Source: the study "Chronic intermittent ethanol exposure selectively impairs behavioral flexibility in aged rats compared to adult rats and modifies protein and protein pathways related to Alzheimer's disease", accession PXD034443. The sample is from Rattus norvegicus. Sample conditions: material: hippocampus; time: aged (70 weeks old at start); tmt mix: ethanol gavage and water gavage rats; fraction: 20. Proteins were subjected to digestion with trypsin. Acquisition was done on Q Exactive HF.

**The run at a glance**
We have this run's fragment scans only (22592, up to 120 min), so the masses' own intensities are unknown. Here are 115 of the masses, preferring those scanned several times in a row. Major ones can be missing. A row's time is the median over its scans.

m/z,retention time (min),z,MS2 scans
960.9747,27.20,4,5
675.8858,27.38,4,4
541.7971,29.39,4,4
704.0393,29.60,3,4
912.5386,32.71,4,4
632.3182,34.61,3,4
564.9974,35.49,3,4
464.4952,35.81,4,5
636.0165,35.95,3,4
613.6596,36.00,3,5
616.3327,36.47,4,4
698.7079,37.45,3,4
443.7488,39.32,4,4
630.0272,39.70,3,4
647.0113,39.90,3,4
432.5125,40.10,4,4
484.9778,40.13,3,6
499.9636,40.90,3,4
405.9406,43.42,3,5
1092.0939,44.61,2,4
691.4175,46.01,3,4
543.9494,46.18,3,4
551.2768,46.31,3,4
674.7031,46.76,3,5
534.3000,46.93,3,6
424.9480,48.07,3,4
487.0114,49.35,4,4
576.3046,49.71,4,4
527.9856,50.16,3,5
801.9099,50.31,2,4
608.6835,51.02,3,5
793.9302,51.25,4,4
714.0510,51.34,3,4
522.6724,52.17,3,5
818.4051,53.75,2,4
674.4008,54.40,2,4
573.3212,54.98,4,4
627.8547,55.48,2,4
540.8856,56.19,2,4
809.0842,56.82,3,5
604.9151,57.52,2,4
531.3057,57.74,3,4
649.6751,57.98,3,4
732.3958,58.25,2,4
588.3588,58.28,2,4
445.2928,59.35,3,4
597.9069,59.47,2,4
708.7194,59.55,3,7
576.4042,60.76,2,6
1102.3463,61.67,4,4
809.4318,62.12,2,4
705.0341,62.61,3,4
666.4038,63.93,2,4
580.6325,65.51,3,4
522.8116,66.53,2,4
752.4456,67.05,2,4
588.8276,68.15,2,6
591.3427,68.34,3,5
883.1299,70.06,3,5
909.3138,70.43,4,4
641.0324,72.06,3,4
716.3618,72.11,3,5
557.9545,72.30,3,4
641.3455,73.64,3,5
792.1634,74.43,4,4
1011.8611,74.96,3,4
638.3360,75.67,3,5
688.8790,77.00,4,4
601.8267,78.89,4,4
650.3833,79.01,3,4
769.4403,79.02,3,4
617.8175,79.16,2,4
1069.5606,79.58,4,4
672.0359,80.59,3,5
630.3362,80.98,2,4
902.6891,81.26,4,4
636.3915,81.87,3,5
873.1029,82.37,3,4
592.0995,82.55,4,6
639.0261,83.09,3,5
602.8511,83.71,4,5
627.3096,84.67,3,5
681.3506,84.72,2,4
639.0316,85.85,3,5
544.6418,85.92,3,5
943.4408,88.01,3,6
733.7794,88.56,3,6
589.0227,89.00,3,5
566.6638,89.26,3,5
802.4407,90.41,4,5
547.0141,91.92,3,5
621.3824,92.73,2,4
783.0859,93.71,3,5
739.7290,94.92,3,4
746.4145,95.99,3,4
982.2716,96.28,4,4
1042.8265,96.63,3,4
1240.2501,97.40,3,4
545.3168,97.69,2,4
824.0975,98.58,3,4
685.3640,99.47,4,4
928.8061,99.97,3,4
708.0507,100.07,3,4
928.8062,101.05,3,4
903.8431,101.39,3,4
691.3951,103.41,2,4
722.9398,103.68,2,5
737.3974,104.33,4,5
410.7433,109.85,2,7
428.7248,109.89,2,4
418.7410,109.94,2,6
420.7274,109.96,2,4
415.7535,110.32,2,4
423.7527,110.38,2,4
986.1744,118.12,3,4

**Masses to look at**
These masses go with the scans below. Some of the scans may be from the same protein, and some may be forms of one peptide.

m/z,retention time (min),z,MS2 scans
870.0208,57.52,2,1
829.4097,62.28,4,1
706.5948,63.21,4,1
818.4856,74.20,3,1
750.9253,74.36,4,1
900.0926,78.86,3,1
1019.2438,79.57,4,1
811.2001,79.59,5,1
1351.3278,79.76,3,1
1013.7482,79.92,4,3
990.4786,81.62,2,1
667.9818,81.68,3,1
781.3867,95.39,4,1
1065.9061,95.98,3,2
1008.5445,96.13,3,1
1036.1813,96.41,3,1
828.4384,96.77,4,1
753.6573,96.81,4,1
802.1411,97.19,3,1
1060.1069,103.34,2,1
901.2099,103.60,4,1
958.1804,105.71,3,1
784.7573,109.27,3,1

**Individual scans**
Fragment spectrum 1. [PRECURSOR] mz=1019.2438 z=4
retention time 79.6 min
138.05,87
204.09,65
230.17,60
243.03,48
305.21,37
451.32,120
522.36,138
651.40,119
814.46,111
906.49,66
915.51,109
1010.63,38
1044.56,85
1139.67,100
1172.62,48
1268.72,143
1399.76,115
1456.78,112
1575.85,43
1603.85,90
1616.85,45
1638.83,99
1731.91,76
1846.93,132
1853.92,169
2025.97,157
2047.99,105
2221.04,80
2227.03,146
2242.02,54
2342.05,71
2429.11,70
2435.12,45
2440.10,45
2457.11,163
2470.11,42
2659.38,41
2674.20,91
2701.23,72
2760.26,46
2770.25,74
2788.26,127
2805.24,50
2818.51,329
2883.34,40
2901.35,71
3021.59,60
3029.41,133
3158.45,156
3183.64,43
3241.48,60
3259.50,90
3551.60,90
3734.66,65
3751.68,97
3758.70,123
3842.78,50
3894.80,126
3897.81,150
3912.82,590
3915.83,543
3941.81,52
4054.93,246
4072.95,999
What each peak is: no assignments
Proposed sequence: unknown

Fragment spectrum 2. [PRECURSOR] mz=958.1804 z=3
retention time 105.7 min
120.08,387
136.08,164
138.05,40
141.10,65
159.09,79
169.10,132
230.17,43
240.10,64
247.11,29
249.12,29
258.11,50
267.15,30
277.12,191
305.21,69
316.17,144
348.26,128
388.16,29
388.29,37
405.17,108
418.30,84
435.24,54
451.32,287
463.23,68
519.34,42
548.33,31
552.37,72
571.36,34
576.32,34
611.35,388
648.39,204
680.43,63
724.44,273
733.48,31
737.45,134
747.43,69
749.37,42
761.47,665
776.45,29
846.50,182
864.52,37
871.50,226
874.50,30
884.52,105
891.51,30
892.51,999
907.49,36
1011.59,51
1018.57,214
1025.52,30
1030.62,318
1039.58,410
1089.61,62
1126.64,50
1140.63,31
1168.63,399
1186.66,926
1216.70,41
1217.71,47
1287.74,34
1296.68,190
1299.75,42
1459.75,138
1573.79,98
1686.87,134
What each peak is:
| m/z | ion |
|---|---|
| 451.32 | y1 |
| 611.35 | y2 |
| 724.44 | y3 |
| 871.50 | y4 |
| 1018.57 | y5 |
| 1089.61 | y6 |
| 1186.66 | y7 |
| 1299.75 | y8 |
| 418.30 | b1 |
| 519.34 | b2 |
| 648.39 | b3 |
| 761.47 | b4 |
| 892.51 | b5 |
| 1039.58 | b6 |
| 1168.63 | b7 |
| 1296.68 | b8 |
| 1459.75 | b9 |
| 1573.79 | b10 |
| 1686.87 | b11 |
| 874.50 | b5-H2O |
| 733.48 | a4 |
| 864.52 | a5 |
| 1011.59 | a6 |
| 1140.63 | a7 |
| 141.10 | int(PA-CO) |
| 169.10 | int(PA) |
| 240.10 | int(EQ-H2O) |
| 258.11 | int(EQ) |
| 316.17 | int(PAF) |
| 405.17 | int(FEQ) |
| 463.23 | int(PAFF) |
| 576.32 | int(PAFFL) |
| 120.08 | Imm-F |
| 136.08 | Imm-Y |
| 305.21 | tag ion |
Proposed sequence: [TMTpro]-LTELMFEQYNIPAFFLC[Carbamidomethyl]K[TMTpro] - secure, 99%
Source protein: Actin-like protein 6B (Actl6b, P86173)

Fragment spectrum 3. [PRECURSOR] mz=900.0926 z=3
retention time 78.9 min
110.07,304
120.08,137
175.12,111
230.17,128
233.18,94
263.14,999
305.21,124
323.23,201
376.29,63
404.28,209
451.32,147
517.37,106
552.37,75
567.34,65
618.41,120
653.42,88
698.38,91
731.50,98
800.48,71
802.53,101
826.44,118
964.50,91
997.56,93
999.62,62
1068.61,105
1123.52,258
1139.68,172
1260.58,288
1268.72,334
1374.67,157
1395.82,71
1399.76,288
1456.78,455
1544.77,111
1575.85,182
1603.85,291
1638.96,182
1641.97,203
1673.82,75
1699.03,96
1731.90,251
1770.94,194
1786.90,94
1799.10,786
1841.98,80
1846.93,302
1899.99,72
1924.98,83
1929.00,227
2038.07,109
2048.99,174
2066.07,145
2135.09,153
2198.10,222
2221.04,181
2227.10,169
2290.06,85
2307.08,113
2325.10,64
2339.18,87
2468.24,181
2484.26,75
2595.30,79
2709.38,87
What each peak is:
| m/z | ion |
|---|---|
| 263.14 | y2 |
| 1139.68 | b4 |
| 1268.72 | b5 |
| 1399.76 | b6 |
| 1456.78 | b7 |
| 1603.85 | b8 |
| 1731.90 | b9 |
| 1846.93 | b10 |
| 2048.99 | b12 |
| 2221.04 | b14 |
| 2290.06 | b15-H2O |
| 1575.85 | a8 |
| 120.08 | Imm-F |
| 305.21 | tag ion |
Proposed sequence: [TMTpro]-C[Carbamidomethyl]K[TMTpro]LEEMGFQDSDGDSQPF - secure, 99%
Source protein: Septin-8 (Septin8, B0BNF1)

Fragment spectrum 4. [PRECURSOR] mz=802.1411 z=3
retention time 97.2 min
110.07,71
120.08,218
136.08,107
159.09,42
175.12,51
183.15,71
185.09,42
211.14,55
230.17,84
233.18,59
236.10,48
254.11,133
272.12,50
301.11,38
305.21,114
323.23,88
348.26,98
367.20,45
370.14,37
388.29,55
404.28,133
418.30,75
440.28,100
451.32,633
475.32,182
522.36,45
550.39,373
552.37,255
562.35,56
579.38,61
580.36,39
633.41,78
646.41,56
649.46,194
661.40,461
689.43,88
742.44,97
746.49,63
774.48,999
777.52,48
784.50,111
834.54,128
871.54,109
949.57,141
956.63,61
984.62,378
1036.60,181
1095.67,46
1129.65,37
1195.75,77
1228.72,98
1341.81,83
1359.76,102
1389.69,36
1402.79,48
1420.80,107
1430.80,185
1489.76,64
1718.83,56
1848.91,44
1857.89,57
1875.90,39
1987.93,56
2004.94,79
What each peak is:
| m/z | ion |
|---|---|
| 451.32 | y1 |
| 550.39 | y2 |
| 649.46 | y3 |
| 777.52 | y4 |
| 834.54 | y5 |
| 949.57 | y6 |
| 1036.60 | y7 |
| 1420.80 | y11 |
| 404.28 | b1 |
| 475.32 | b2 |
| 661.40 | b3 |
| 774.48 | b4 |
| 871.54 | b5 |
| 984.62 | b6 |
| 1402.79 | y11-H2O |
| 633.41 | a3 |
| 746.49 | a4 |
| 956.63 | a6 |
| 183.15 | int(LP-CO) |
| 185.09 | int(PS) |
| 211.14 | int(LP) |
| 254.11 | int(PSS-H2O) |
| 272.12 | int(PSS) |
| 301.11 | int(N[Deamidated]GQ) |
| 159.09 | Imm-W |
| 305.21 | tag ion |
Proposed sequence: [TMTpro]-VAWLPLPSSLSN[Deamidated]GQVVK[TMTpro] - secure, 99%
Source protein: Immunoglobulin superfamily, DCC subclass, member 4 (Igdcc4, A0ABK0LS12)

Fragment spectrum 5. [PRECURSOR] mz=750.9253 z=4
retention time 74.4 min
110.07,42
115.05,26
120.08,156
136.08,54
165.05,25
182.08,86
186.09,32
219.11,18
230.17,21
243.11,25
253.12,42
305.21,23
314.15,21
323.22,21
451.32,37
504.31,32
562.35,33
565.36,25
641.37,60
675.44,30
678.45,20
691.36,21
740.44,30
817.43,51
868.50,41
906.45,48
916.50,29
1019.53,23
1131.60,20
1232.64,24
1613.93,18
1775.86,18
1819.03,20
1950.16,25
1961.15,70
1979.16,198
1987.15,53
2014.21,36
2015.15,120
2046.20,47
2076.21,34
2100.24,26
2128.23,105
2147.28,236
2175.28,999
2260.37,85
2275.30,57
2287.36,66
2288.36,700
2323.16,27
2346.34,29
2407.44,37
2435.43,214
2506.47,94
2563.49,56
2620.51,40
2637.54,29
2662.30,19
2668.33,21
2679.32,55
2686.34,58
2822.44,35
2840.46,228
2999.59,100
What each peak is:
| m/z | ion |
|---|---|
| 182.08 | y1 |
| 253.12 | y2 |
| 562.35 | b3 |
| 675.44 | b4 |
| 1979.16 | b13 |
| 2076.21 | b14 |
| 2175.28 | b15 |
| 2288.36 | b16 |
| 2435.43 | b17 |
| 2506.47 | b18 |
| 2563.49 | b19 |
| 2620.51 | b20 |
| 1961.15 | b13-H2O |
| 2147.28 | a15 |
| 2260.37 | a16 |
| 2407.44 | a17 |
| 115.05 | int(GG) |
| 186.09 | int(GQ) |
| 219.11 | int(FA) |
| 243.11 | int(GGQ) |
| 314.15 | int(AGGQ) |
| 120.08 | Imm-F |
| 136.08 | Imm-Y |
| 305.21 | tag ion |
Proposed sequence: [TMTpro]-GVTIPYRPK[TMTpro]PSSSPVIFAGGQAY - secure, 99%
Source protein: Poly(rC) binding protein 2 (Pcbp2, A0A0G2KBC5)

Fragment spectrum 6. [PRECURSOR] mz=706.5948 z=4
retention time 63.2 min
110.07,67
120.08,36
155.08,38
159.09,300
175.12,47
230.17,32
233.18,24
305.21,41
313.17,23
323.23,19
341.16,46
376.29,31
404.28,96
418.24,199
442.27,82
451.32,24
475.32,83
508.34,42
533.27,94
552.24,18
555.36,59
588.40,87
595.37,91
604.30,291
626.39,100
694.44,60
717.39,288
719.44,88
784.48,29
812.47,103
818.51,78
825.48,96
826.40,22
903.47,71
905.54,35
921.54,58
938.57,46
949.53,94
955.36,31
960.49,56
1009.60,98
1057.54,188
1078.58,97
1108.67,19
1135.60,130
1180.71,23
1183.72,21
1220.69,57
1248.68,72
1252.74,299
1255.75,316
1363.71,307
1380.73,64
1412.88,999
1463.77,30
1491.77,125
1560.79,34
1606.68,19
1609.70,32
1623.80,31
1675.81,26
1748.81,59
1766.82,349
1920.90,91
What each peak is:
| m/z | ion |
|---|---|
| 175.12 | y1 |
| 418.24 | y4 |
| 533.27 | y5 |
| 604.30 | y6 |
| 717.39 | y7 |
| 903.47 | y8 |
| 960.49 | y9 |
| 1057.54 | y10 |
| 442.27 | b1 |
| 555.36 | b2 |
| 626.39 | b3 |
| 812.47 | b4 |
| 949.53 | b5 |
| 1078.58 | b6 |
| 1135.60 | b7 |
| 1248.68 | b8 |
| 1363.71 | b9 |
| 1491.77 | b10 |
| 826.40 | b11++ |
| 1766.82 | b12 |
| 1920.90 | b14 |
| 1748.81 | b12-H2O |
| 784.48 | a4 |
| 921.54 | a5 |
| 1220.69 | a8 |
| 1463.77 | a10 |
| 155.08 | int(PG) |
| 341.16 | int(PGW) |
| 110.07 | Imm-H |
| 159.09 | Imm-W |
| 305.21 | tag ion |
Proposed sequence: [TMTpro]-HLAWHEGLDQC[Carbamidomethyl]DPGWLADGSVR - secure, 99%
Source protein: Neurocan core protein (Ncan, P55067)

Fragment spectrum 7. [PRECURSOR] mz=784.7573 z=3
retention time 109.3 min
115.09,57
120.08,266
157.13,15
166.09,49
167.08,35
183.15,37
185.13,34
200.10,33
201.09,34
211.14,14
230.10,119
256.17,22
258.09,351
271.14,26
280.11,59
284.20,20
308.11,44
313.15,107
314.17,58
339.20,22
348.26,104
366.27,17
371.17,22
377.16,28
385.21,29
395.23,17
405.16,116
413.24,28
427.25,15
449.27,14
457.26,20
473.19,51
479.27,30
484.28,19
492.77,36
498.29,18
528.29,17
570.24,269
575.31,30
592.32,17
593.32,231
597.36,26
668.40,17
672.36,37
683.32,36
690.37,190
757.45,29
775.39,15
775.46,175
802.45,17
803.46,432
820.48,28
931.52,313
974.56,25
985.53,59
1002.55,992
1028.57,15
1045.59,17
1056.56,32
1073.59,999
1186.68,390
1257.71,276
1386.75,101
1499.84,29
What each peak is:
| m/z | ion |
|---|---|
| 166.09 | y1 |
| 313.15 | y2 |
| 473.19 | y3 |
| 570.24 | y4 |
| 683.32 | y5 |
| 449.27 | b2 |
| 593.32 | b4 |
| 690.37 | b5 |
| 803.46 | b6 |
| 931.52 | b7 |
| 1002.55 | b8 |
| 1073.59 | b9 |
| 1186.68 | b10 |
| 1257.71 | b11 |
| 1386.75 | b12 |
| 1499.84 | b13 |
| 575.31 | b4-H2O |
| 672.36 | b5-H2O |
| 985.53 | b8-NH3 |
| 1056.56 | b9-NH3 |
| 775.46 | a6 |
| 974.56 | a8 |
| 1045.59 | a9 |
| 157.13 | int(AL-CO) |
| 183.15 | int(PI-CO) |
| 185.13 | int(AL) |
| 200.10 | int(QA) |
| 201.09 | int(AE) |
| 211.14 | int(PI) |
| 230.10 | int(PC[Carbamidomethyl]-CO) |
| 256.17 | int(AAL) |
| 258.09 | int(PC[Carbamidomethyl]) |
| 271.14 | int(QAA) |
| 280.11 | int(C[Carbamidomethyl]F-CO) |
| 284.20 | int(LVA) |
| 308.11 | int(C[Carbamidomethyl]F) |
| 314.17 | int(LAE) |
| 339.20 | int(PIQ) |
| 371.17 | int(LPC[Carbamidomethyl]) |
| 385.21 | int(ALAE) |
| 405.16 | int(PC[Carbamidomethyl]F) |
| 413.24 | int(AELV) |
| 427.25 | int(LAEL) |
| 120.08 | Imm-F |
Proposed sequence: [TMTpro]-SGSGPIQAALAELVALPC[Carbamidomethyl]FF - secure, 99%
Source protein: Neurocan core protein (Ncan, P55067)

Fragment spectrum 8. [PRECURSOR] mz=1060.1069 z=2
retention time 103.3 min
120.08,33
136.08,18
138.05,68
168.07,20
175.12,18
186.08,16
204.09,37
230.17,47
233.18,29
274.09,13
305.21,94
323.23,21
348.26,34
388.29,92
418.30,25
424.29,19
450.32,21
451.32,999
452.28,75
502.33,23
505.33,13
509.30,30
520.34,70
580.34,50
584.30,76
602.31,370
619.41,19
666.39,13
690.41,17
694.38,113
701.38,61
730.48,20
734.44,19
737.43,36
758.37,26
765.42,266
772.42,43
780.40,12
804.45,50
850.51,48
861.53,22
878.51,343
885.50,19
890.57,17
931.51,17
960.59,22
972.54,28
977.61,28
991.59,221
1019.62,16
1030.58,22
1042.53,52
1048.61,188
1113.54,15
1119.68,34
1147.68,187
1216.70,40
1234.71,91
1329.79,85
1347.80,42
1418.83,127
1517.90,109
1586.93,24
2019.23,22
What each peak is:
| m/z | ion |
|---|---|
| 451.32 | y1 |
| 602.31 | y2 |
| 701.38 | y3 |
| 772.42 | y4 |
| 885.50 | y5 |
| 972.54 | y6 |
| 452.28 | b1 |
| 509.30 | b2 |
| 580.34 | b3 |
| 694.38 | b4 |
| 765.42 | b5 |
| 878.51 | b6 |
| 991.59 | b7 |
| 1048.61 | b8 |
| 1147.68 | b9 |
| 1234.71 | b10 |
| 1347.80 | b11 |
| 1418.83 | b12 |
| 1517.90 | b13 |
| 584.30 | y2-H2O |
| 1216.70 | b10-H2O |
| 1329.79 | b11-H2O |
| 424.29 | a1 |
| 666.39 | a4 |
| 737.43 | a5 |
| 850.51 | a6 |
| 1119.68 | a9 |
| 120.08 | Imm-F |
| 305.21 | tag ion |
Proposed sequence: [TMTpro]-FGANAILGVSLAVC[Trioxidation]K[TMTpro] - probable, 90%
Source protein: Gamma-enolase (Eno2, P07323) (or a close relative)

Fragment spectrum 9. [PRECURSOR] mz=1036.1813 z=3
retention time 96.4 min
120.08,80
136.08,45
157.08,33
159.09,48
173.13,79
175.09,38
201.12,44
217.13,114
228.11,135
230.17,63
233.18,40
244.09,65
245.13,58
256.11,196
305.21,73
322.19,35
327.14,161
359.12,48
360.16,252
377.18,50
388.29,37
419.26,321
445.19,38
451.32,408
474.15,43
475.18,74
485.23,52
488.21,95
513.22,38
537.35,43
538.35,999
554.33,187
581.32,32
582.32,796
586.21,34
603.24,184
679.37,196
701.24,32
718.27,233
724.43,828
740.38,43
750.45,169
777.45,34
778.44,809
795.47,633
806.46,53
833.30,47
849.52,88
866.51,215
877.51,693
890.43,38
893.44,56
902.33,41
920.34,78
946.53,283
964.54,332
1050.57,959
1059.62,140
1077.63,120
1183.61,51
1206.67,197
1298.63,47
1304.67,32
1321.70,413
What each peak is:
| m/z | ion |
|---|---|
| 451.32 | y1 |
| 538.35 | y2 |
| 724.43 | y3 |
| 795.47 | y4 |
| 866.51 | y5 |
| 1183.61 | y7 |
| 1298.63 | y8 |
| 419.26 | b1 |
| 582.32 | b2 |
| 679.37 | b3 |
| 778.44 | b4 |
| 877.51 | b5 |
| 964.54 | b6 |
| 1077.63 | b7 |
| 1206.67 | b8 |
| 1321.70 | b9 |
| 1050.57 | y6-H2O |
| 946.53 | b6-H2O |
| 1059.62 | b7-H2O |
| 1304.67 | b9-NH3 |
| 554.33 | a2 |
| 750.45 | a4 |
| 849.52 | a5 |
| 173.13 | int(SI-CO) |
| 201.12 | int(SI) |
| 217.13 | int(PF-CO) |
| 244.09 | int(DQ) |
| 245.13 | int(PF) |
| 359.12 | int(DQD) |
| 360.16 | int(DPF) |
| 445.19 | int(SIED) |
| 474.15 | int(DQDD) |
| 475.18 | int(DPFD) |
| 488.21 | int(PFDQ) |
| 603.24 | int(PFDQD) |
| 718.27 | int(PFDQDD) |
| 120.08 | Imm-F |
| 136.08 | Imm-Y |
| 159.09 | Imm-W |
| 305.21 | tag ion |
Proposed sequence: [TMTpro]-NYPVVSIEDPFDQDDW[Oxidation]AAWSK[TMTpro] - favoured, 75%
Source protein: Gamma-enolase (Eno2, P07323), if the peptide is right

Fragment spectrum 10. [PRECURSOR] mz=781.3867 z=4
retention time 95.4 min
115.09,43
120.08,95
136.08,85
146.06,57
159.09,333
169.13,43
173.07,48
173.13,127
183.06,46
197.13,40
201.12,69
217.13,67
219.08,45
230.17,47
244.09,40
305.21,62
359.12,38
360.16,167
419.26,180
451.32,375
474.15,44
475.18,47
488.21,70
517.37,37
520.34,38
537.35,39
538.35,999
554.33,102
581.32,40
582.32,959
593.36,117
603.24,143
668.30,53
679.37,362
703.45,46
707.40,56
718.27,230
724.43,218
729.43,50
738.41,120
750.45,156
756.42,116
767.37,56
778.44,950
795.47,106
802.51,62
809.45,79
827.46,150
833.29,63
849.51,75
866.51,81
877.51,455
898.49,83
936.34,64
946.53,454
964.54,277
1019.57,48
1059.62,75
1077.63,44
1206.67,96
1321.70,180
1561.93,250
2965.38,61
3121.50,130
What each peak is:
| m/z | ion |
|---|---|
| 451.32 | y1 |
| 538.35 | y2 |
| 756.42 | y3 |
| 827.46 | y4 |
| 898.49 | y5 |
| 419.26 | b1 |
| 582.32 | b2 |
| 679.37 | b3 |
| 778.44 | b4 |
| 877.51 | b5 |
| 964.54 | b6 |
| 1077.63 | b7 |
| 1206.67 | b8 |
| 1321.70 | b9 |
| 520.34 | y2-H2O |
| 738.41 | y3-H2O |
| 809.45 | y4-H2O |
| 946.53 | b6-H2O |
| 1059.62 | b7-H2O |
| 554.33 | a2 |
| 750.45 | a4 |
| 849.51 | a5 |
| 169.13 | int(PV-CO) |
| 173.13 | int(SI-CO) |
| 197.13 | int(PV) |
| 201.12 | int(SI) |
| 244.09 | int(DQ) |
| 359.12 | int(DQD) |
| 360.16 | int(DPF) |
| 474.15 | int(DQDD) |
| 475.18 | int(DPFD) |
| 488.21 | int(PFDQ) |
| 603.24 | int(PFDQD) |
| 718.27 | int(PFDQDD) |
| 120.08 | Imm-F |
| 136.08 | Imm-Y |
| 159.09 | Imm-W |
| 305.21 | tag ion |
Proposed sequence: [TMTpro]-NYPVVSIEDPFDQDDWAAW[Dioxidation]SK[TMTpro] - uncertain, 60%; alternatively [TMTpro]-NYPVVSIEDPFDQDDW[Dioxidation]AAWSK[TMTpro] - outside chance, 20%
Source protein: Gamma-enolase (Eno2, P07323), if the peptide is right

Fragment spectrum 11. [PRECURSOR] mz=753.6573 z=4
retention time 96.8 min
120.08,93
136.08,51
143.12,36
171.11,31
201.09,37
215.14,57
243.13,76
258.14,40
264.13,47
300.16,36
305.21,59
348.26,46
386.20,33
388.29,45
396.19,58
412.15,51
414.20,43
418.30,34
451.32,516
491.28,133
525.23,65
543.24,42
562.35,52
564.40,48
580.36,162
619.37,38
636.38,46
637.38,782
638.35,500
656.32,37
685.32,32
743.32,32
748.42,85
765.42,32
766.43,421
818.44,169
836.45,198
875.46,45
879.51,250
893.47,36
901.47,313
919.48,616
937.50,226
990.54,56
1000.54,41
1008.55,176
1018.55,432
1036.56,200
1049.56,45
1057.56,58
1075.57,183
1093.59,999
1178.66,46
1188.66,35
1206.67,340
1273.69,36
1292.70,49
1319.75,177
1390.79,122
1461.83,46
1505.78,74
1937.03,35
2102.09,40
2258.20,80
What each peak is:
| m/z | ion |
|---|---|
| 451.32 | y1 |
| 580.36 | y2 |
| 637.38 | y3 |
| 766.43 | y4 |
| 879.51 | y5 |
| 1008.55 | y6 |
| 1178.66 | y8 |
| 1292.70 | y10 |
| 491.28 | b2 |
| 638.35 | b3 |
| 836.45 | b5 |
| 937.50 | b6 |
| 1036.56 | b7 |
| 1093.59 | b8 |
| 1206.67 | b9 |
| 1319.75 | b10 |
| 1390.79 | b11 |
| 1461.83 | b12 |
| 562.35 | y2-H2O |
| 619.37 | y3-H2O |
| 748.42 | y4-H2O |
| 990.54 | y6-H2O |
| 818.44 | b5-H2O |
| 919.48 | b6-H2O |
| 1018.55 | b7-H2O |
| 1075.57 | b8-H2O |
| 1188.66 | b9-H2O |
| 348.26 | a1 |
| 143.12 | int(GL-CO) |
| 171.11 | int(GL) |
| 201.09 | int(AE) |
| 215.14 | int(LE-CO) |
| 243.13 | int(LE) |
| 258.14 | int(TVG) |
| 300.16 | int(PTT) |
| 120.08 | Imm-F |
| 305.21 | tag ion |
Proposed sequence: [TMTpro]-ADFPTTVGLLAAEEGGGLELEGEK[TMTpro] - secure, 99%
Source protein: Actin-like protein 6B (Actl6b, P86173)

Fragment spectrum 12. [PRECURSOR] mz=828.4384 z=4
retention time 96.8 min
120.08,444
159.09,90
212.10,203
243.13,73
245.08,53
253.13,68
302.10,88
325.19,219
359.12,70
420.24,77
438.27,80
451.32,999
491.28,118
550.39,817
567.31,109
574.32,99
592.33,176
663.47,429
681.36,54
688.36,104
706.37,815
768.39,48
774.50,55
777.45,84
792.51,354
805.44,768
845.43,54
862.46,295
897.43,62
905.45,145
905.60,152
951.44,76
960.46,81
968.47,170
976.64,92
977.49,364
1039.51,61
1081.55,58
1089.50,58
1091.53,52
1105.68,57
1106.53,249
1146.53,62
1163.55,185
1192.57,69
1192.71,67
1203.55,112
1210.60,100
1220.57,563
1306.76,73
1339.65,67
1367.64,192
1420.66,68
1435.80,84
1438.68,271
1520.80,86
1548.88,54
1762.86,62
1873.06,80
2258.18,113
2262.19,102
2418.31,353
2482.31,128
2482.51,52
What each peak is:
| m/z | ion |
|---|---|
| 451.32 | y1 |
| 550.39 | y2 |
| 663.47 | y3 |
| 792.51 | y4 |
| 905.60 | y5 |
| 976.64 | y6 |
| 1105.68 | y7 |
| 1192.71 | y8 |
| 1306.76 | y9 |
| 1435.80 | y10 |
| 1548.88 | y11 |
| 1873.06 | y14 |
| 420.24 | b1 |
| 491.28 | b2 |
| 592.33 | b3 |
| 706.37 | b4 |
| 805.44 | b5 |
| 862.46 | b6 |
| 977.49 | b7 |
| 1106.53 | b8 |
| 1163.55 | b9 |
| 1220.57 | b10 |
| 1367.64 | b11 |
| 1438.68 | b12 |
| 1762.86 | b15 |
| 774.50 | y4-H2O |
| 574.32 | b3-H2O |
| 688.36 | b4-H2O |
| 845.43 | b6-NH3 |
| 960.46 | b7-NH3 |
| 1089.50 | b8-NH3 |
| 1146.53 | b9-NH3 |
| 1203.55 | b10-NH3 |
| 1420.66 | b12-H2O |
| 777.45 | a5 |
| 1192.57 | a10 |
| 1339.65 | a11 |
| 212.10 | int(PN) |
| 243.13 | int(LE) |
| 245.08 | int(DE) |
| 302.10 | int(GDE) |
| 325.19 | int(PNI) |
| 359.12 | int(GDEG) |
| 438.27 | int(PNIL) |
| 567.31 | int(PNILE) |
| 681.36 | int(PNILEN) |
| 120.08 | Imm-F |
Proposed sequence: [TMTpro]-DATNVGDEGGFAPNILENSEALELVK[TMTpro] - secure, 99%
Source protein: Gamma-enolase (Eno2, P07323)

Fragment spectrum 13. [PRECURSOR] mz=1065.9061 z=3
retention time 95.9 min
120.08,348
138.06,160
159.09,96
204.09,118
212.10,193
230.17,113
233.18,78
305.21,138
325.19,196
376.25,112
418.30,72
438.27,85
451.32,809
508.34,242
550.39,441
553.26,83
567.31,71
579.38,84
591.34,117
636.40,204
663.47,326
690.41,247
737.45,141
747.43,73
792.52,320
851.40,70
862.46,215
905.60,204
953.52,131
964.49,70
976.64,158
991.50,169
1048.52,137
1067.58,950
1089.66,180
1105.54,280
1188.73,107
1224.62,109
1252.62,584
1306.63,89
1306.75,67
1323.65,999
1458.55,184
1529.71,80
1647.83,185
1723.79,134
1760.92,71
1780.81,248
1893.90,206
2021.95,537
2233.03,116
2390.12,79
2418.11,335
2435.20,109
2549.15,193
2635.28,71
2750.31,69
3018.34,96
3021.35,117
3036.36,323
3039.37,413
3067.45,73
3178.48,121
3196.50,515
Compared with scan 12, this peptide measures about 115.03 Da lighter. The peaks in common include that scan's y1, y2, y3, y4, y5, y6 and y9. Moved by the same mass: scan 12's b2 to 376.25 (b1 here), b4 to 591.34 (b3 here), b5 to 690.41 (b4 here), b6 to 747.43 (b5 here), b7 to 862.46 (b6 here).
What each peak is:
| m/z | ion |
|---|---|
| 451.32 | y1 |
| 550.39 | y2 |
| 663.47 | y3 |
| 792.52 | y4 |
| 905.60 | y5 |
| 976.64 | y6 |
| 1306.75 | y9 |
| 376.25 | b1 |
| 591.34 | b3 |
| 690.41 | b4 |
| 747.43 | b5 |
| 862.46 | b6 |
| 991.50 | b7 |
| 1048.52 | b8 |
| 1105.54 | b9 |
| 1252.62 | b10 |
| 1323.65 | b11 |
| 1647.83 | b14 |
| 1760.92 | b15 |
| 1306.63 | b11-NH3 |
| 1224.62 | a10 |
| 212.10 | int(PN) |
| 325.19 | int(PNI) |
| 438.27 | int(PNIL) |
| 567.31 | int(PNILE) |
| 120.08 | Imm-F |
| 305.21 | tag ion |
Proposed sequence: [TMTpro]-ATNVGDEGGFAPNILENSEALELVK[TMTpro] - secure, 99%
Source protein: Gamma-enolase (Eno2, P07323)

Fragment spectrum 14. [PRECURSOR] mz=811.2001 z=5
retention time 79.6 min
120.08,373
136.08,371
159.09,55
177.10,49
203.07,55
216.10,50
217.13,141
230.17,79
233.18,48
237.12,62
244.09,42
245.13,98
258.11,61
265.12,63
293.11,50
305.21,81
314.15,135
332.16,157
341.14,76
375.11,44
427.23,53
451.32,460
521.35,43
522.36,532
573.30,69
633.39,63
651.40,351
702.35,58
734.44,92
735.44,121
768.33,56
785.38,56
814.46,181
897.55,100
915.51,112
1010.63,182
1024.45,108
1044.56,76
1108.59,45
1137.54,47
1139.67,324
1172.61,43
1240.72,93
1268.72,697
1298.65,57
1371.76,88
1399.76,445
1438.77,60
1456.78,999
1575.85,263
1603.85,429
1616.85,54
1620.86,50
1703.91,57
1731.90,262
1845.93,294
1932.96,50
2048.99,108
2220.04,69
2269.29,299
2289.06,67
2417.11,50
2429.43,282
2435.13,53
Compared with scan 3, the neutral mass is about 1353.71 Da heavier. The peaks in common include scan 3's b4, b5, b6, b7, b8, b9 and b12. Moved by the same mass: scan 3's y2 to 1616.85 (y11 here).
What each peak is:
| m/z | ion |
|---|---|
| 451.32 | y1 |
| 522.36 | y2 |
| 651.40 | y3 |
| 814.46 | y4 |
| 915.51 | y5 |
| 1044.56 | y6 |
| 1172.61 | y7 |
| 1616.85 | y11 |
| 897.55 | b2 |
| 1010.63 | b3 |
| 1139.67 | b4 |
| 1268.72 | b5 |
| 1399.76 | b6 |
| 1456.78 | b7 |
| 1603.85 | b8 |
| 1731.90 | b9 |
| 2048.99 | b12 |
| 633.39 | y3-H2O |
| 1438.77 | b7-H2O |
| 1240.72 | a5 |
| 1371.76 | a6 |
| 1575.85 | a8 |
| 1703.91 | a9 |
| 203.07 | int(DS) |
| 216.10 | int(SQ) |
| 217.13 | int(PF-CO) |
| 237.12 | int(TY-CO) |
| 244.09 | int(QD) |
| 245.13 | int(PF) |
| 258.11 | int(QE) |
| 265.12 | int(TY) |
| 293.11 | int(YE) |
| 314.15 | int(PFS-H2O) |
| 332.16 | int(PFS) |
| 375.11 | int(DSDG) |
| 573.30 | int(PFSLQ) |
| 702.35 | int(PFSLQE) |
| 120.08 | Imm-F |
| 136.08 | Imm-Y |
| 305.21 | tag ion |
Proposed sequence: [TMTpro]-C[Carbamidomethyl]K[TMTpro]LEEMGFQDSDGDSQPFSLQETYEAK[TMTpro] - secure, 99%
Source protein: Septin-8 (Septin8, B0BNF1)

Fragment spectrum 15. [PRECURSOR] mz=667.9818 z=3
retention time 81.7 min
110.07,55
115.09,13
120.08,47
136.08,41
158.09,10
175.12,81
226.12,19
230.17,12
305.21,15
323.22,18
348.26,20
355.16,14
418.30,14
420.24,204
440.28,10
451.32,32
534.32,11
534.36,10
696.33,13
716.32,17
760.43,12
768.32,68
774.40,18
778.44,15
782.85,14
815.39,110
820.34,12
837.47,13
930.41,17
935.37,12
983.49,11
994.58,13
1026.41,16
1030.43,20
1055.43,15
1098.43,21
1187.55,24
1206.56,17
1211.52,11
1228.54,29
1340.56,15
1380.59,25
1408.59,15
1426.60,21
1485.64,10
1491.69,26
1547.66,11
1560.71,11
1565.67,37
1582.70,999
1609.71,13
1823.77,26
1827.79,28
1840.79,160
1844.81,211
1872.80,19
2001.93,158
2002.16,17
What each peak is:
| m/z | ion |
|---|---|
| 175.12 | y1 |
| 716.32 | y5 |
| 815.39 | y6 |
| 930.41 | y7 |
| 1206.56 | y9 |
| 1485.64 | y11 |
| 1582.70 | y12 |
| 420.24 | b1 |
| 1187.55 | b7 |
| 1609.71 | b10 |
| 158.09 | y1-NH3 |
| 1340.56 | y10-NH3 |
| 1565.67 | y12-NH3 |
| 782.85 | y12-H2O++ |
| 2001.93 | parent |
| 226.12 | int(PQ) |
| 768.32 | int(PQE[Cation:Na]LYD) |
| 120.08 | Imm-F |
| 136.08 | Imm-Y |
| 305.21 | tag ion |
Proposed sequence: [TMTpro]-DPQELYDVYC[Carbamidomethyl]FAR + a sodium ion in place of a proton (+21.982 Da) (site open) - probable, 90%
Source protein: Neurocan core protein (Ncan, P55067)

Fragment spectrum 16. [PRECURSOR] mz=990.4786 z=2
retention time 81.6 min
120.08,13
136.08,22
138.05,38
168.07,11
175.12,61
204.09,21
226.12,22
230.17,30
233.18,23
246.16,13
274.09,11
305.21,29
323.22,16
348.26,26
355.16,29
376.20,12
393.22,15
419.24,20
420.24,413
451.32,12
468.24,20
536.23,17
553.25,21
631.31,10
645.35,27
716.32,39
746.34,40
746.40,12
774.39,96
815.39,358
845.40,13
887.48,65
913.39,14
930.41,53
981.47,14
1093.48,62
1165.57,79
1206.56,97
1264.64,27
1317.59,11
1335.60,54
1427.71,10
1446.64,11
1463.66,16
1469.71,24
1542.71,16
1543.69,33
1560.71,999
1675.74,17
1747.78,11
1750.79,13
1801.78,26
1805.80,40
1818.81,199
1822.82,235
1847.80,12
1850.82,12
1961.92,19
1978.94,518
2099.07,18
Compared with scan 15, the neutral mass is about 21.98 Da lighter. Recurring here: scan 15's b1, y1, y5, y6, y7 and y9. Moved by the same mass: that scan's b7 to 1165.57, y11 to 1463.66, y12 to 1560.71.
What each peak is:
| m/z | ion |
|---|---|
| 175.12 | y1 |
| 246.16 | y2 |
| 393.22 | y3 |
| 553.25 | y4 |
| 716.32 | y5 |
| 815.39 | y6 |
| 930.41 | y7 |
| 1093.48 | y8 |
| 1206.56 | y9 |
| 1335.60 | y10 |
| 1463.66 | y11 |
| 1560.71 | y12 |
| 420.24 | b1 |
| 645.35 | b3 |
| 774.39 | b4 |
| 887.48 | b5 |
| 1165.57 | b7 |
| 1264.64 | b8 |
| 1427.71 | b9 |
| 376.20 | y3-NH3 |
| 536.23 | y4-NH3 |
| 913.39 | y7-NH3 |
| 1317.59 | y10-H2O |
| 1446.64 | y11-NH3 |
| 1542.71 | y12-H2O |
| 1543.69 | y12-NH3 |
| 746.40 | a4 |
| 981.47 | parent-H2O++ |
| 226.12 | int(PQ) |
| 355.16 | int(PQE) |
| 468.24 | int(PQEL) |
| 631.31 | int(PQELY) |
| 746.34 | int(PQELYD) |
| 120.08 | Imm-F |
| 136.08 | Imm-Y |
| 305.21 | tag ion |
Proposed sequence: [TMTpro]-DPQELYDVYC[Carbamidomethyl]FAR - secure, 99%
Source protein: Neurocan core protein (Ncan, P55067)

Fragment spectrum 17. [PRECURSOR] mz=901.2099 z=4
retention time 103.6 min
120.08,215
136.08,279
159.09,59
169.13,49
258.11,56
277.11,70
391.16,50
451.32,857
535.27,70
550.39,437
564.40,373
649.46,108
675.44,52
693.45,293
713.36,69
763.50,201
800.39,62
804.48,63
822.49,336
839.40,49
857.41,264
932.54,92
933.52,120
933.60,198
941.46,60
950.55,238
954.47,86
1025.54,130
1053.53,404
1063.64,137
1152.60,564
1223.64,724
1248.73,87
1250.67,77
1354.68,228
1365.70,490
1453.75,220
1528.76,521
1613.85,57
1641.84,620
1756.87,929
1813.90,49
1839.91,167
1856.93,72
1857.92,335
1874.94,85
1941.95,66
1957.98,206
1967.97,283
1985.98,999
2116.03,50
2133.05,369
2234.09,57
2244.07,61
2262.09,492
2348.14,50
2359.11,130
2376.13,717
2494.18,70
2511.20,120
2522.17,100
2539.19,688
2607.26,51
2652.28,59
What each peak is:
| m/z | ion |
|---|---|
| 451.32 | y1 |
| 564.40 | y2 |
| 693.45 | y3 |
| 822.49 | y4 |
| 950.55 | y5 |
| 1063.64 | y6 |
| 535.27 | b2 |
| 941.46 | b5 |
| 1250.67 | b8 |
| 1365.70 | b9 |
| 1528.76 | b10 |
| 1641.84 | b11 |
| 1756.87 | b12 |
| 1857.92 | b13 |
| 1985.98 | b14 |
| 2133.05 | b15 |
| 2262.09 | b16 |
| 2376.13 | b17 |
| 2539.19 | b18 |
| 2652.28 | b19 |
| 675.44 | y3-H2O |
| 804.48 | y4-H2O |
| 932.54 | y5-H2O |
| 933.52 | y5-NH3 |
| 1839.91 | b13-H2O |
| 1967.97 | b14-H2O |
| 2116.03 | b15-NH3 |
| 2244.07 | b16-H2O |
| 2359.11 | b17-NH3 |
| 2522.17 | b18-NH3 |
| 1613.85 | a11 |
| 1957.98 | a14 |
| 2234.09 | a16 |
| 2348.14 | a17 |
| 2511.20 | a18 |
| 258.11 | int(QE) |
| 391.16 | int(FEN) |
| 120.08 | Imm-F |
| 136.08 | Imm-Y |
Proposed sequence: [TMTpro]-DDSYRPIVDYIDTQFENYLQEELK[TMTpro] - secure, 99%
Source protein: Septin-8 (Septin8, B0BNF1)

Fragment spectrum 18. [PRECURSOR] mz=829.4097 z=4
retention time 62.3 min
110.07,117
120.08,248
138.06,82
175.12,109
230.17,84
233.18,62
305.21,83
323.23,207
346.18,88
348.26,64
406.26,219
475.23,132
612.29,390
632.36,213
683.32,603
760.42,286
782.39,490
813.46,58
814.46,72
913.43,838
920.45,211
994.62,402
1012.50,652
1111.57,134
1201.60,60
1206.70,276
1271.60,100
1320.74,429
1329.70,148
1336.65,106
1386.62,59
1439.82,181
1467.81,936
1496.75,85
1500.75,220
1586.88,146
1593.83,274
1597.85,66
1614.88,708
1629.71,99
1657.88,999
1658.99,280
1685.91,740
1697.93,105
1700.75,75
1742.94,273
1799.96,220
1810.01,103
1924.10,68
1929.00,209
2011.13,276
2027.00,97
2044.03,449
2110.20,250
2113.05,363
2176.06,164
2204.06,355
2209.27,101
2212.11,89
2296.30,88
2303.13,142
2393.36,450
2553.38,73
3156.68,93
What each peak is:
| m/z | ion |
|---|---|
| 175.12 | y1 |
| 346.18 | y3 |
| 475.23 | y4 |
| 612.29 | y5 |
| 683.32 | y6 |
| 782.39 | y7 |
| 913.43 | y8 |
| 1012.50 | y9 |
| 1111.57 | y10 |
| 1271.60 | y11 |
| 1386.62 | y12 |
| 1629.71 | y15 |
| 1700.75 | y16 |
| 994.62 | b3 |
| 1206.70 | b5 |
| 1320.74 | b6 |
| 1467.81 | b7 |
| 1614.88 | b8 |
| 1685.91 | b9 |
| 1742.94 | b10 |
| 1799.96 | b11 |
| 1929.00 | b12 |
| 2044.03 | b13 |
| 2204.06 | b14 |
| 2303.13 | b15 |
| 1201.60 | b16++ |
| 1597.85 | b8-NH3 |
| 2027.00 | b13-NH3 |
| 406.26 | a1 |
| 1439.82 | a7 |
| 1586.88 | a8 |
| 2176.06 | a14 |
| 110.07 | Imm-H |
| 120.08 | Imm-F |
| 305.21 | tag ion |
Proposed sequence: [TMTpro]-EK[TMTpro]QPDNFFAGGEDC[Carbamidomethyl]VVMVAHENGR - secure, 99%
Source protein: Neurocan core protein (Ncan, P55067)

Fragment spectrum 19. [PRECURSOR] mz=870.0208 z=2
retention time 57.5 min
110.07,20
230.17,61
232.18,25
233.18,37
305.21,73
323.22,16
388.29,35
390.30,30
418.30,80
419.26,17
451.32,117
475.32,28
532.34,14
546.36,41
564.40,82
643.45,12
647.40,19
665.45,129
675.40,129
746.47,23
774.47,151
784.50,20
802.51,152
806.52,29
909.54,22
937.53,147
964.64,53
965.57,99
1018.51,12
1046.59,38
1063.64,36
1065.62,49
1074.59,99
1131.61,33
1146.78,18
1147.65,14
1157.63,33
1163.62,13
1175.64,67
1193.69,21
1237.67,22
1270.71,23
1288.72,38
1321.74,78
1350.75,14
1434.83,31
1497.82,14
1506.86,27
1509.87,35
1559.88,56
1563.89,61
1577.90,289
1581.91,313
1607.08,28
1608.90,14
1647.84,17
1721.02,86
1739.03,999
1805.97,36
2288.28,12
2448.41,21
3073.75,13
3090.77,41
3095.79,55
What each peak is:
| m/z | ion |
|---|---|
| 451.32 | y1 |
| 564.40 | y2 |
| 665.45 | y3 |
| 802.51 | y4 |
| 965.57 | y5 |
| 1193.69 | y7 |
| 1321.74 | y9 |
| 418.30 | b1 |
| 475.32 | b2 |
| 546.36 | b3 |
| 675.40 | b4 |
| 774.47 | b5 |
| 937.53 | b6 |
| 1074.59 | b7 |
| 1175.64 | b8 |
| 1288.72 | b9 |
| 784.50 | y4-H2O |
| 1157.63 | b8-H2O |
| 1270.71 | b9-H2O |
| 390.30 | a1 |
| 647.40 | a4 |
| 746.47 | a5 |
| 909.54 | a6 |
| 1046.59 | a7 |
| 1147.65 | a8 |
| 1739.03 | parent |
| 110.07 | Imm-H |
| 305.21 | tag ion |
Proposed sequence: [TMTpro]-LGAEVYHTLK[TMTpro] - secure, 99%
Source protein: Gamma-enolase (Eno2, P07323)

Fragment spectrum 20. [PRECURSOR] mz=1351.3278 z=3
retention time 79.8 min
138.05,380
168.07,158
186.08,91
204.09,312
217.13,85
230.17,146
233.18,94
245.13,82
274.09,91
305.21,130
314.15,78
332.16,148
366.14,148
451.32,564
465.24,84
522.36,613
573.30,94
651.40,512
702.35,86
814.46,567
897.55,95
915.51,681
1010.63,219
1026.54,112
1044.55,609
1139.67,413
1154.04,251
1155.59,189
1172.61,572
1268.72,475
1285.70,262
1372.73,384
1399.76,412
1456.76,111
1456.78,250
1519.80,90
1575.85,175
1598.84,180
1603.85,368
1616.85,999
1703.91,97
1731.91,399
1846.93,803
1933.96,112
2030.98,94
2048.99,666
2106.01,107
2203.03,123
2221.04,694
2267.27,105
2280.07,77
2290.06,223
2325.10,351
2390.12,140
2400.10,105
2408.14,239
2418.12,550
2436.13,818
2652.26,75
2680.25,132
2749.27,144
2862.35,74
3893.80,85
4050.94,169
Same neutral mass as scan 14, in a different charge state and at about the same time. Recurring here: scan 14's y1, y2, y3, y4, y5, y6, y7 and y11.
What each peak is:
| m/z | ion |
|---|---|
| 451.32 | y1 |
| 522.36 | y2 |
| 651.40 | y3 |
| 814.46 | y4 |
| 915.51 | y5 |
| 1044.55 | y6 |
| 1172.61 | y7 |
| 1285.70 | y8 |
| 1372.73 | y9 |
| 1519.80 | y10 |
| 1616.85 | y11 |
| 465.24 | b1 |
| 897.55 | b2 |
| 1010.63 | b3 |
| 1139.67 | b4 |
| 1268.72 | b5 |
| 1399.76 | b6 |
| 1456.78 | b7 |
| 1603.85 | b8 |
| 1731.91 | b9 |
| 1846.93 | b10 |
| 1933.96 | b11 |
| 2048.99 | b12 |
| 2106.01 | b13 |
| 2221.04 | b14 |
| 2436.13 | b16 |
| 2680.25 | b18 |
| 1026.54 | y6-H2O |
| 1155.59 | y7-NH3 |
| 1598.84 | y11-H2O |
| 2030.98 | b12-H2O |
| 2203.03 | b14-H2O |
| 2290.06 | b15-H2O |
| 2418.12 | b16-H2O |
| 2749.27 | b19-H2O |
| 2862.35 | b20-H2O |
| 1575.85 | a8 |
| 1703.91 | a9 |
| 2408.14 | a16 |
| 2652.26 | a18 |
| 217.13 | int(PF-CO) |
| 245.13 | int(PF) |
| 314.15 | int(PFS-H2O) |
| 332.16 | int(PFS) |
| 573.30 | int(PFSLQ) |
| 702.35 | int(PFSLQE) |
| 305.21 | tag ion |
Proposed sequence: [TMTpro]-C[Carbamidomethyl]K[TMTpro]LEEMGFQDSDGDSQPFSLQETYEAK[TMTpro] - secure, 99%
Source protein: Septin-8 (Septin8, B0BNF1)

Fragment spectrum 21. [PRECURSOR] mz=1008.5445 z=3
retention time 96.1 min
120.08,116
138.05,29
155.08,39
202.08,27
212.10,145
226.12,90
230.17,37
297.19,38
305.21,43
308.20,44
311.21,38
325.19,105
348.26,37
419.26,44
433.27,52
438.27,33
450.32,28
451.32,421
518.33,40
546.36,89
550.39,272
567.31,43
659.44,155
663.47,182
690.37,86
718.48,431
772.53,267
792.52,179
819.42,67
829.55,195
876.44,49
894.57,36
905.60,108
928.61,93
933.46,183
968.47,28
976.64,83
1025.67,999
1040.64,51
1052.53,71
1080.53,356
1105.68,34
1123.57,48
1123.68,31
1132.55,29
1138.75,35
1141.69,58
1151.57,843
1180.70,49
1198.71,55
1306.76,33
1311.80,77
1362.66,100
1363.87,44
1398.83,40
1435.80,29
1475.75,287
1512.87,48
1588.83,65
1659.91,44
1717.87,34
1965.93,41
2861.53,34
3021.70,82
Against scan 13, the neutral mass is about 172.08 Da lighter. The peaks in common include that scan's y1, y2, y3, y4, y5, y6 and y9. Moved by the same mass: that scan's b3 to 419.26 (b1 here), b4 to 518.33 (b2 here), b6 to 690.37 (b4 here), b7 to 819.42 (b5 here), b8 to 876.44 (b6 here).
What each peak is:
| m/z | ion |
|---|---|
| 451.32 | y1 |
| 550.39 | y2 |
| 663.47 | y3 |
| 792.52 | y4 |
| 905.60 | y5 |
| 976.64 | y6 |
| 1105.68 | y7 |
| 1306.76 | y9 |
| 1435.80 | y10 |
| 419.26 | b1 |
| 518.33 | b2 |
| 690.37 | b4 |
| 819.42 | b5 |
| 876.44 | b6 |
| 933.46 | b7 |
| 1080.53 | b8 |
| 1151.57 | b9 |
| 1362.66 | b11 |
| 1475.75 | b12 |
| 1588.83 | b13 |
| 1717.87 | b14 |
| 1052.53 | a8 |
| 1123.57 | a9 |
| 202.08 | int(NS) |
| 212.10 | int(PN) |
| 325.19 | int(PNI) |
| 438.27 | int(PNIL) |
| 567.31 | int(PNILE) |
| 120.08 | Imm-F |
| 305.21 | tag ion |
Proposed sequence: [TMTpro]-NVGDEGGFAPNILENSEALELVK[TMTpro] - secure, 99%
Source protein: Gamma-enolase (Eno2, P07323)

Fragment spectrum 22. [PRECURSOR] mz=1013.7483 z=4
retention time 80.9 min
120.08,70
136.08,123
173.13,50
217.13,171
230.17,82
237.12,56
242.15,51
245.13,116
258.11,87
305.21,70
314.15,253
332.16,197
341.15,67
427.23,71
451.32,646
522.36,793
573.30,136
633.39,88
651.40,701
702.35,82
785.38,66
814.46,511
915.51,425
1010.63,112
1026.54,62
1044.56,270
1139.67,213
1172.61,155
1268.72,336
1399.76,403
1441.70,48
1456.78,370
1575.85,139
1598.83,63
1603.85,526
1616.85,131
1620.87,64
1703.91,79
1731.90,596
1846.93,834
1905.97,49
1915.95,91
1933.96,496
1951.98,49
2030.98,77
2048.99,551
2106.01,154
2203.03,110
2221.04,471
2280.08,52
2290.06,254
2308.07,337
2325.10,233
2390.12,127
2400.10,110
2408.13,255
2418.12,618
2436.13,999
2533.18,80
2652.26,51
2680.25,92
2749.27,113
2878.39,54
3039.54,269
The same neutral mass as scan 14, in a different charge state. The peaks in common include that scan's y1, y2, y3, y4, y5, y6, y7 and y11.
What each peak is:
| m/z | ion |
|---|---|
| 451.32 | y1 |
| 522.36 | y2 |
| 651.40 | y3 |
| 814.46 | y4 |
| 915.51 | y5 |
| 1044.56 | y6 |
| 1172.61 | y7 |
| 1616.85 | y11 |
| 1010.63 | b3 |
| 1139.67 | b4 |
| 1268.72 | b5 |
| 1399.76 | b6 |
| 1456.78 | b7 |
| 1603.85 | b8 |
| 1731.90 | b9 |
| 1846.93 | b10 |
| 1933.96 | b11 |
| 2048.99 | b12 |
| 2106.01 | b13 |
| 2221.04 | b14 |
| 2308.07 | b15 |
| 2436.13 | b16 |
| 2533.18 | b17 |
| 2680.25 | b18 |
| 633.39 | y3-H2O |
| 1026.54 | y6-H2O |
| 1598.83 | y11-H2O |
| 1915.95 | b11-H2O |
| 2030.98 | b12-H2O |
| 2203.03 | b14-H2O |
| 2290.06 | b15-H2O |
| 2418.12 | b16-H2O |
| 2749.27 | b19-H2O |
| 1575.85 | a8 |
| 1703.91 | a9 |
| 1905.97 | a11 |
| 2280.08 | a15 |
| 2408.13 | a16 |
| 2652.26 | a18 |
| 217.13 | int(PF-CO) |
| 242.15 | int(LQ) |
| 245.13 | int(PF) |
| 258.11 | int(QE) |
| 314.15 | int(PFS-H2O) |
| 332.16 | int(PFS) |
| 573.30 | int(PFSLQ) |
| 702.35 | int(PFSLQE) |
| 120.08 | Imm-F |
| 136.08 | Imm-Y |
| 305.21 | tag ion |
Proposed sequence: [TMTpro]-C[Carbamidomethyl]K[TMTpro]LEEMGFQDSDGDSQPFSLQETYEAK[TMTpro] - secure, 98%
Source protein: Septin-8 (Septin8, B0BNF1)

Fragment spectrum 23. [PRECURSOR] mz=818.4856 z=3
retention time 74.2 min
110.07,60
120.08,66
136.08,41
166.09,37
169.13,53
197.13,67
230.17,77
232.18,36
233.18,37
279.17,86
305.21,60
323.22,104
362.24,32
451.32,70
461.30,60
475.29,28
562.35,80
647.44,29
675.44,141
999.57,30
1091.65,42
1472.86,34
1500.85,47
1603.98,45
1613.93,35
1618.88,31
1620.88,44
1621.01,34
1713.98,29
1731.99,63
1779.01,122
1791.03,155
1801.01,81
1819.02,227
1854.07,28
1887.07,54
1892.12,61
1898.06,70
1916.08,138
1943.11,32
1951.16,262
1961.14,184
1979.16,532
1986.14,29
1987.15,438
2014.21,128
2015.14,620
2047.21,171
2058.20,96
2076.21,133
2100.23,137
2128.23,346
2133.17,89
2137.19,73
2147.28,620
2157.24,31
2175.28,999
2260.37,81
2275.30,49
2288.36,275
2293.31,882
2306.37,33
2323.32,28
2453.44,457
Relative to scan 5, this peptide measures about 547.24 Da lighter. Shared peaks include scan 5's b3, b4, b13, b14, b15 and b16.
What each peak is:
| m/z | ion |
|---|---|
| 166.09 | y1 |
| 279.17 | y2 |
| 475.29 | y4 |
| 1779.01 | y13 |
| 362.24 | b1 |
| 461.30 | b2 |
| 562.35 | b3 |
| 675.44 | b4 |
| 1091.65 | b7 |
| 1621.01 | b9 |
| 1892.12 | b12 |
| 1979.16 | b13 |
| 2076.21 | b14 |
| 2175.28 | b15 |
| 2288.36 | b16 |
| 1603.98 | b9-NH3 |
| 1961.14 | b13-H2O |
| 2058.20 | b14-H2O |
| 647.44 | a4 |
| 1951.16 | a13 |
| 2147.28 | a15 |
| 2260.37 | a16 |
| 2453.44 | parent |
| 120.08 | Imm-F |
| 136.08 | Imm-Y |
| 305.21 | tag ion |
Proposed sequence: [TMTpro]-GVTIPYRPK[TMTpro]PSSSPVIF - secure, 99%
Source protein: Poly(rC) binding protein 2 (Pcbp2, A0A0G2KBC5)

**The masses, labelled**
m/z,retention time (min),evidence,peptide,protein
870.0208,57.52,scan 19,[TMTpro]-LGAEVYHTLK[TMTpro],Eno2
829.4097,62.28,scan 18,[TMTpro]-EK[TMTpro]QPDNFFAGGEDC[Carbamidomethyl]VVMVAHENGR,Ncan
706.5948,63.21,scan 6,[TMTpro]-HLAWHEGLDQC[Carbamidomethyl]DPGWLADGSVR,Ncan
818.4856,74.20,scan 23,[TMTpro]-GVTIPYRPK[TMTpro]PSSSPVIF,Pcbp2
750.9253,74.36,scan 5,[TMTpro]-GVTIPYRPK[TMTpro]PSSSPVIFAGGQAY,Pcbp2
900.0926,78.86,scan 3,[TMTpro]-C[Carbamidomethyl]K[TMTpro]LEEMGFQDSDGDSQPF,Septin8
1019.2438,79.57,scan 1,unlabelled,-
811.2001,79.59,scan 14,[TMTpro]-C[Carbamidomethyl]K[TMTpro]LEEMGFQDSDGDSQPFSLQETYEAK[TMTpro],Septin8
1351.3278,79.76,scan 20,[TMTpro]-C[Carbamidomethyl]K[TMTpro]LEEMGFQDSDGDSQPFSLQETYEAK[TMTpro],Septin8
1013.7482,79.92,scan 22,[TMTpro]-C[Carbamidomethyl]K[TMTpro]LEEMGFQDSDGDSQPFSLQETYEAK[TMTpro],Septin8
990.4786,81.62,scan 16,[TMTpro]-DPQELYDVYC[Carbamidomethyl]FAR,Ncan
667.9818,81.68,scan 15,[TMTpro]-DPQELYDVYC[Carbamidomethyl]FAR with a sodium ion in place of a proton (+21.982 Da); the site is not settled,Ncan
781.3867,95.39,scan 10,[TMTpro]-NYPVVSIEDPFDQDDWAAW[Dioxidation]SK[TMTpro] (uncertain),"Eno2, if the peptide is right"
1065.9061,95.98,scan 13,[TMTpro]-ATNVGDEGGFAPNILENSEALELVK[TMTpro],Eno2
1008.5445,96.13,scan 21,[TMTpro]-NVGDEGGFAPNILENSEALELVK[TMTpro],Eno2
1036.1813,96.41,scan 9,[TMTpro]-NYPVVSIEDPFDQDDW[Oxidation]AAWSK[TMTpro] (uncertain),"Eno2, if the peptide is right"
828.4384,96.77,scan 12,[TMTpro]-DATNVGDEGGFAPNILENSEALELVK[TMTpro],Eno2
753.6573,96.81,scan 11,[TMTpro]-ADFPTTVGLLAAEEGGGLELEGEK[TMTpro],Actl6b
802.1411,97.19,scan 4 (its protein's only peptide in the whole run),[TMTpro]-VAWLPLPSSLSN[Deamidated]GQVVK[TMTpro],Igdcc4 (rests on one peptide)
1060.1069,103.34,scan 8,[TMTpro]-FGANAILGVSLAVC[Trioxidation]K[TMTpro],Eno2 (or a close relative)
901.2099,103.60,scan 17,[TMTpro]-DDSYRPIVDYIDTQFENYLQEELK[TMTpro],Septin8
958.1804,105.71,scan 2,[TMTpro]-LTELMFEQYNIPAFFLC[Carbamidomethyl]K[TMTpro],Actl6b
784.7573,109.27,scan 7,[TMTpro]-SGSGPIQAALAELVALPC[Carbamidomethyl]FF,Ncan

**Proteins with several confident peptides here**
- Scans 2 and 11: 2 peptides of Actin-like protein 6B (Actl6b, P86173). These scans cover residues 35-58 and 133-150 of its 426 residues.
- Scans 3, 14, 17, 20 and 22: 3 peptides of Septin-8 (Septin8, B0BNF1). These scans cover residues 114-137 and 303-329 of its 442 residues.
- Scans 5 and 23: 2 peptides of Poly(rC) binding protein 2 (Pcbp2, A0A0G2KBC5). These scans cover residues 177-199 of its 338 residues.
- Scans 6, 7, 15, 16 and 18: 4 peptides of Neurocan core protein (Ncan, P55067). These scans cover residues 41-60, 243-255, 293-314 and 1112-1135 of its 1257 residues.
- Scans 8, 12, 13, 19 and 21: 5 peptides of Gamma-enolase (Eno2, P07323). These scans cover residues 106-120, 184-193 and 203-228 of its 434 residues. 1 of the peptides could also come from a close relative. Scans 9 and 10 may belong here too.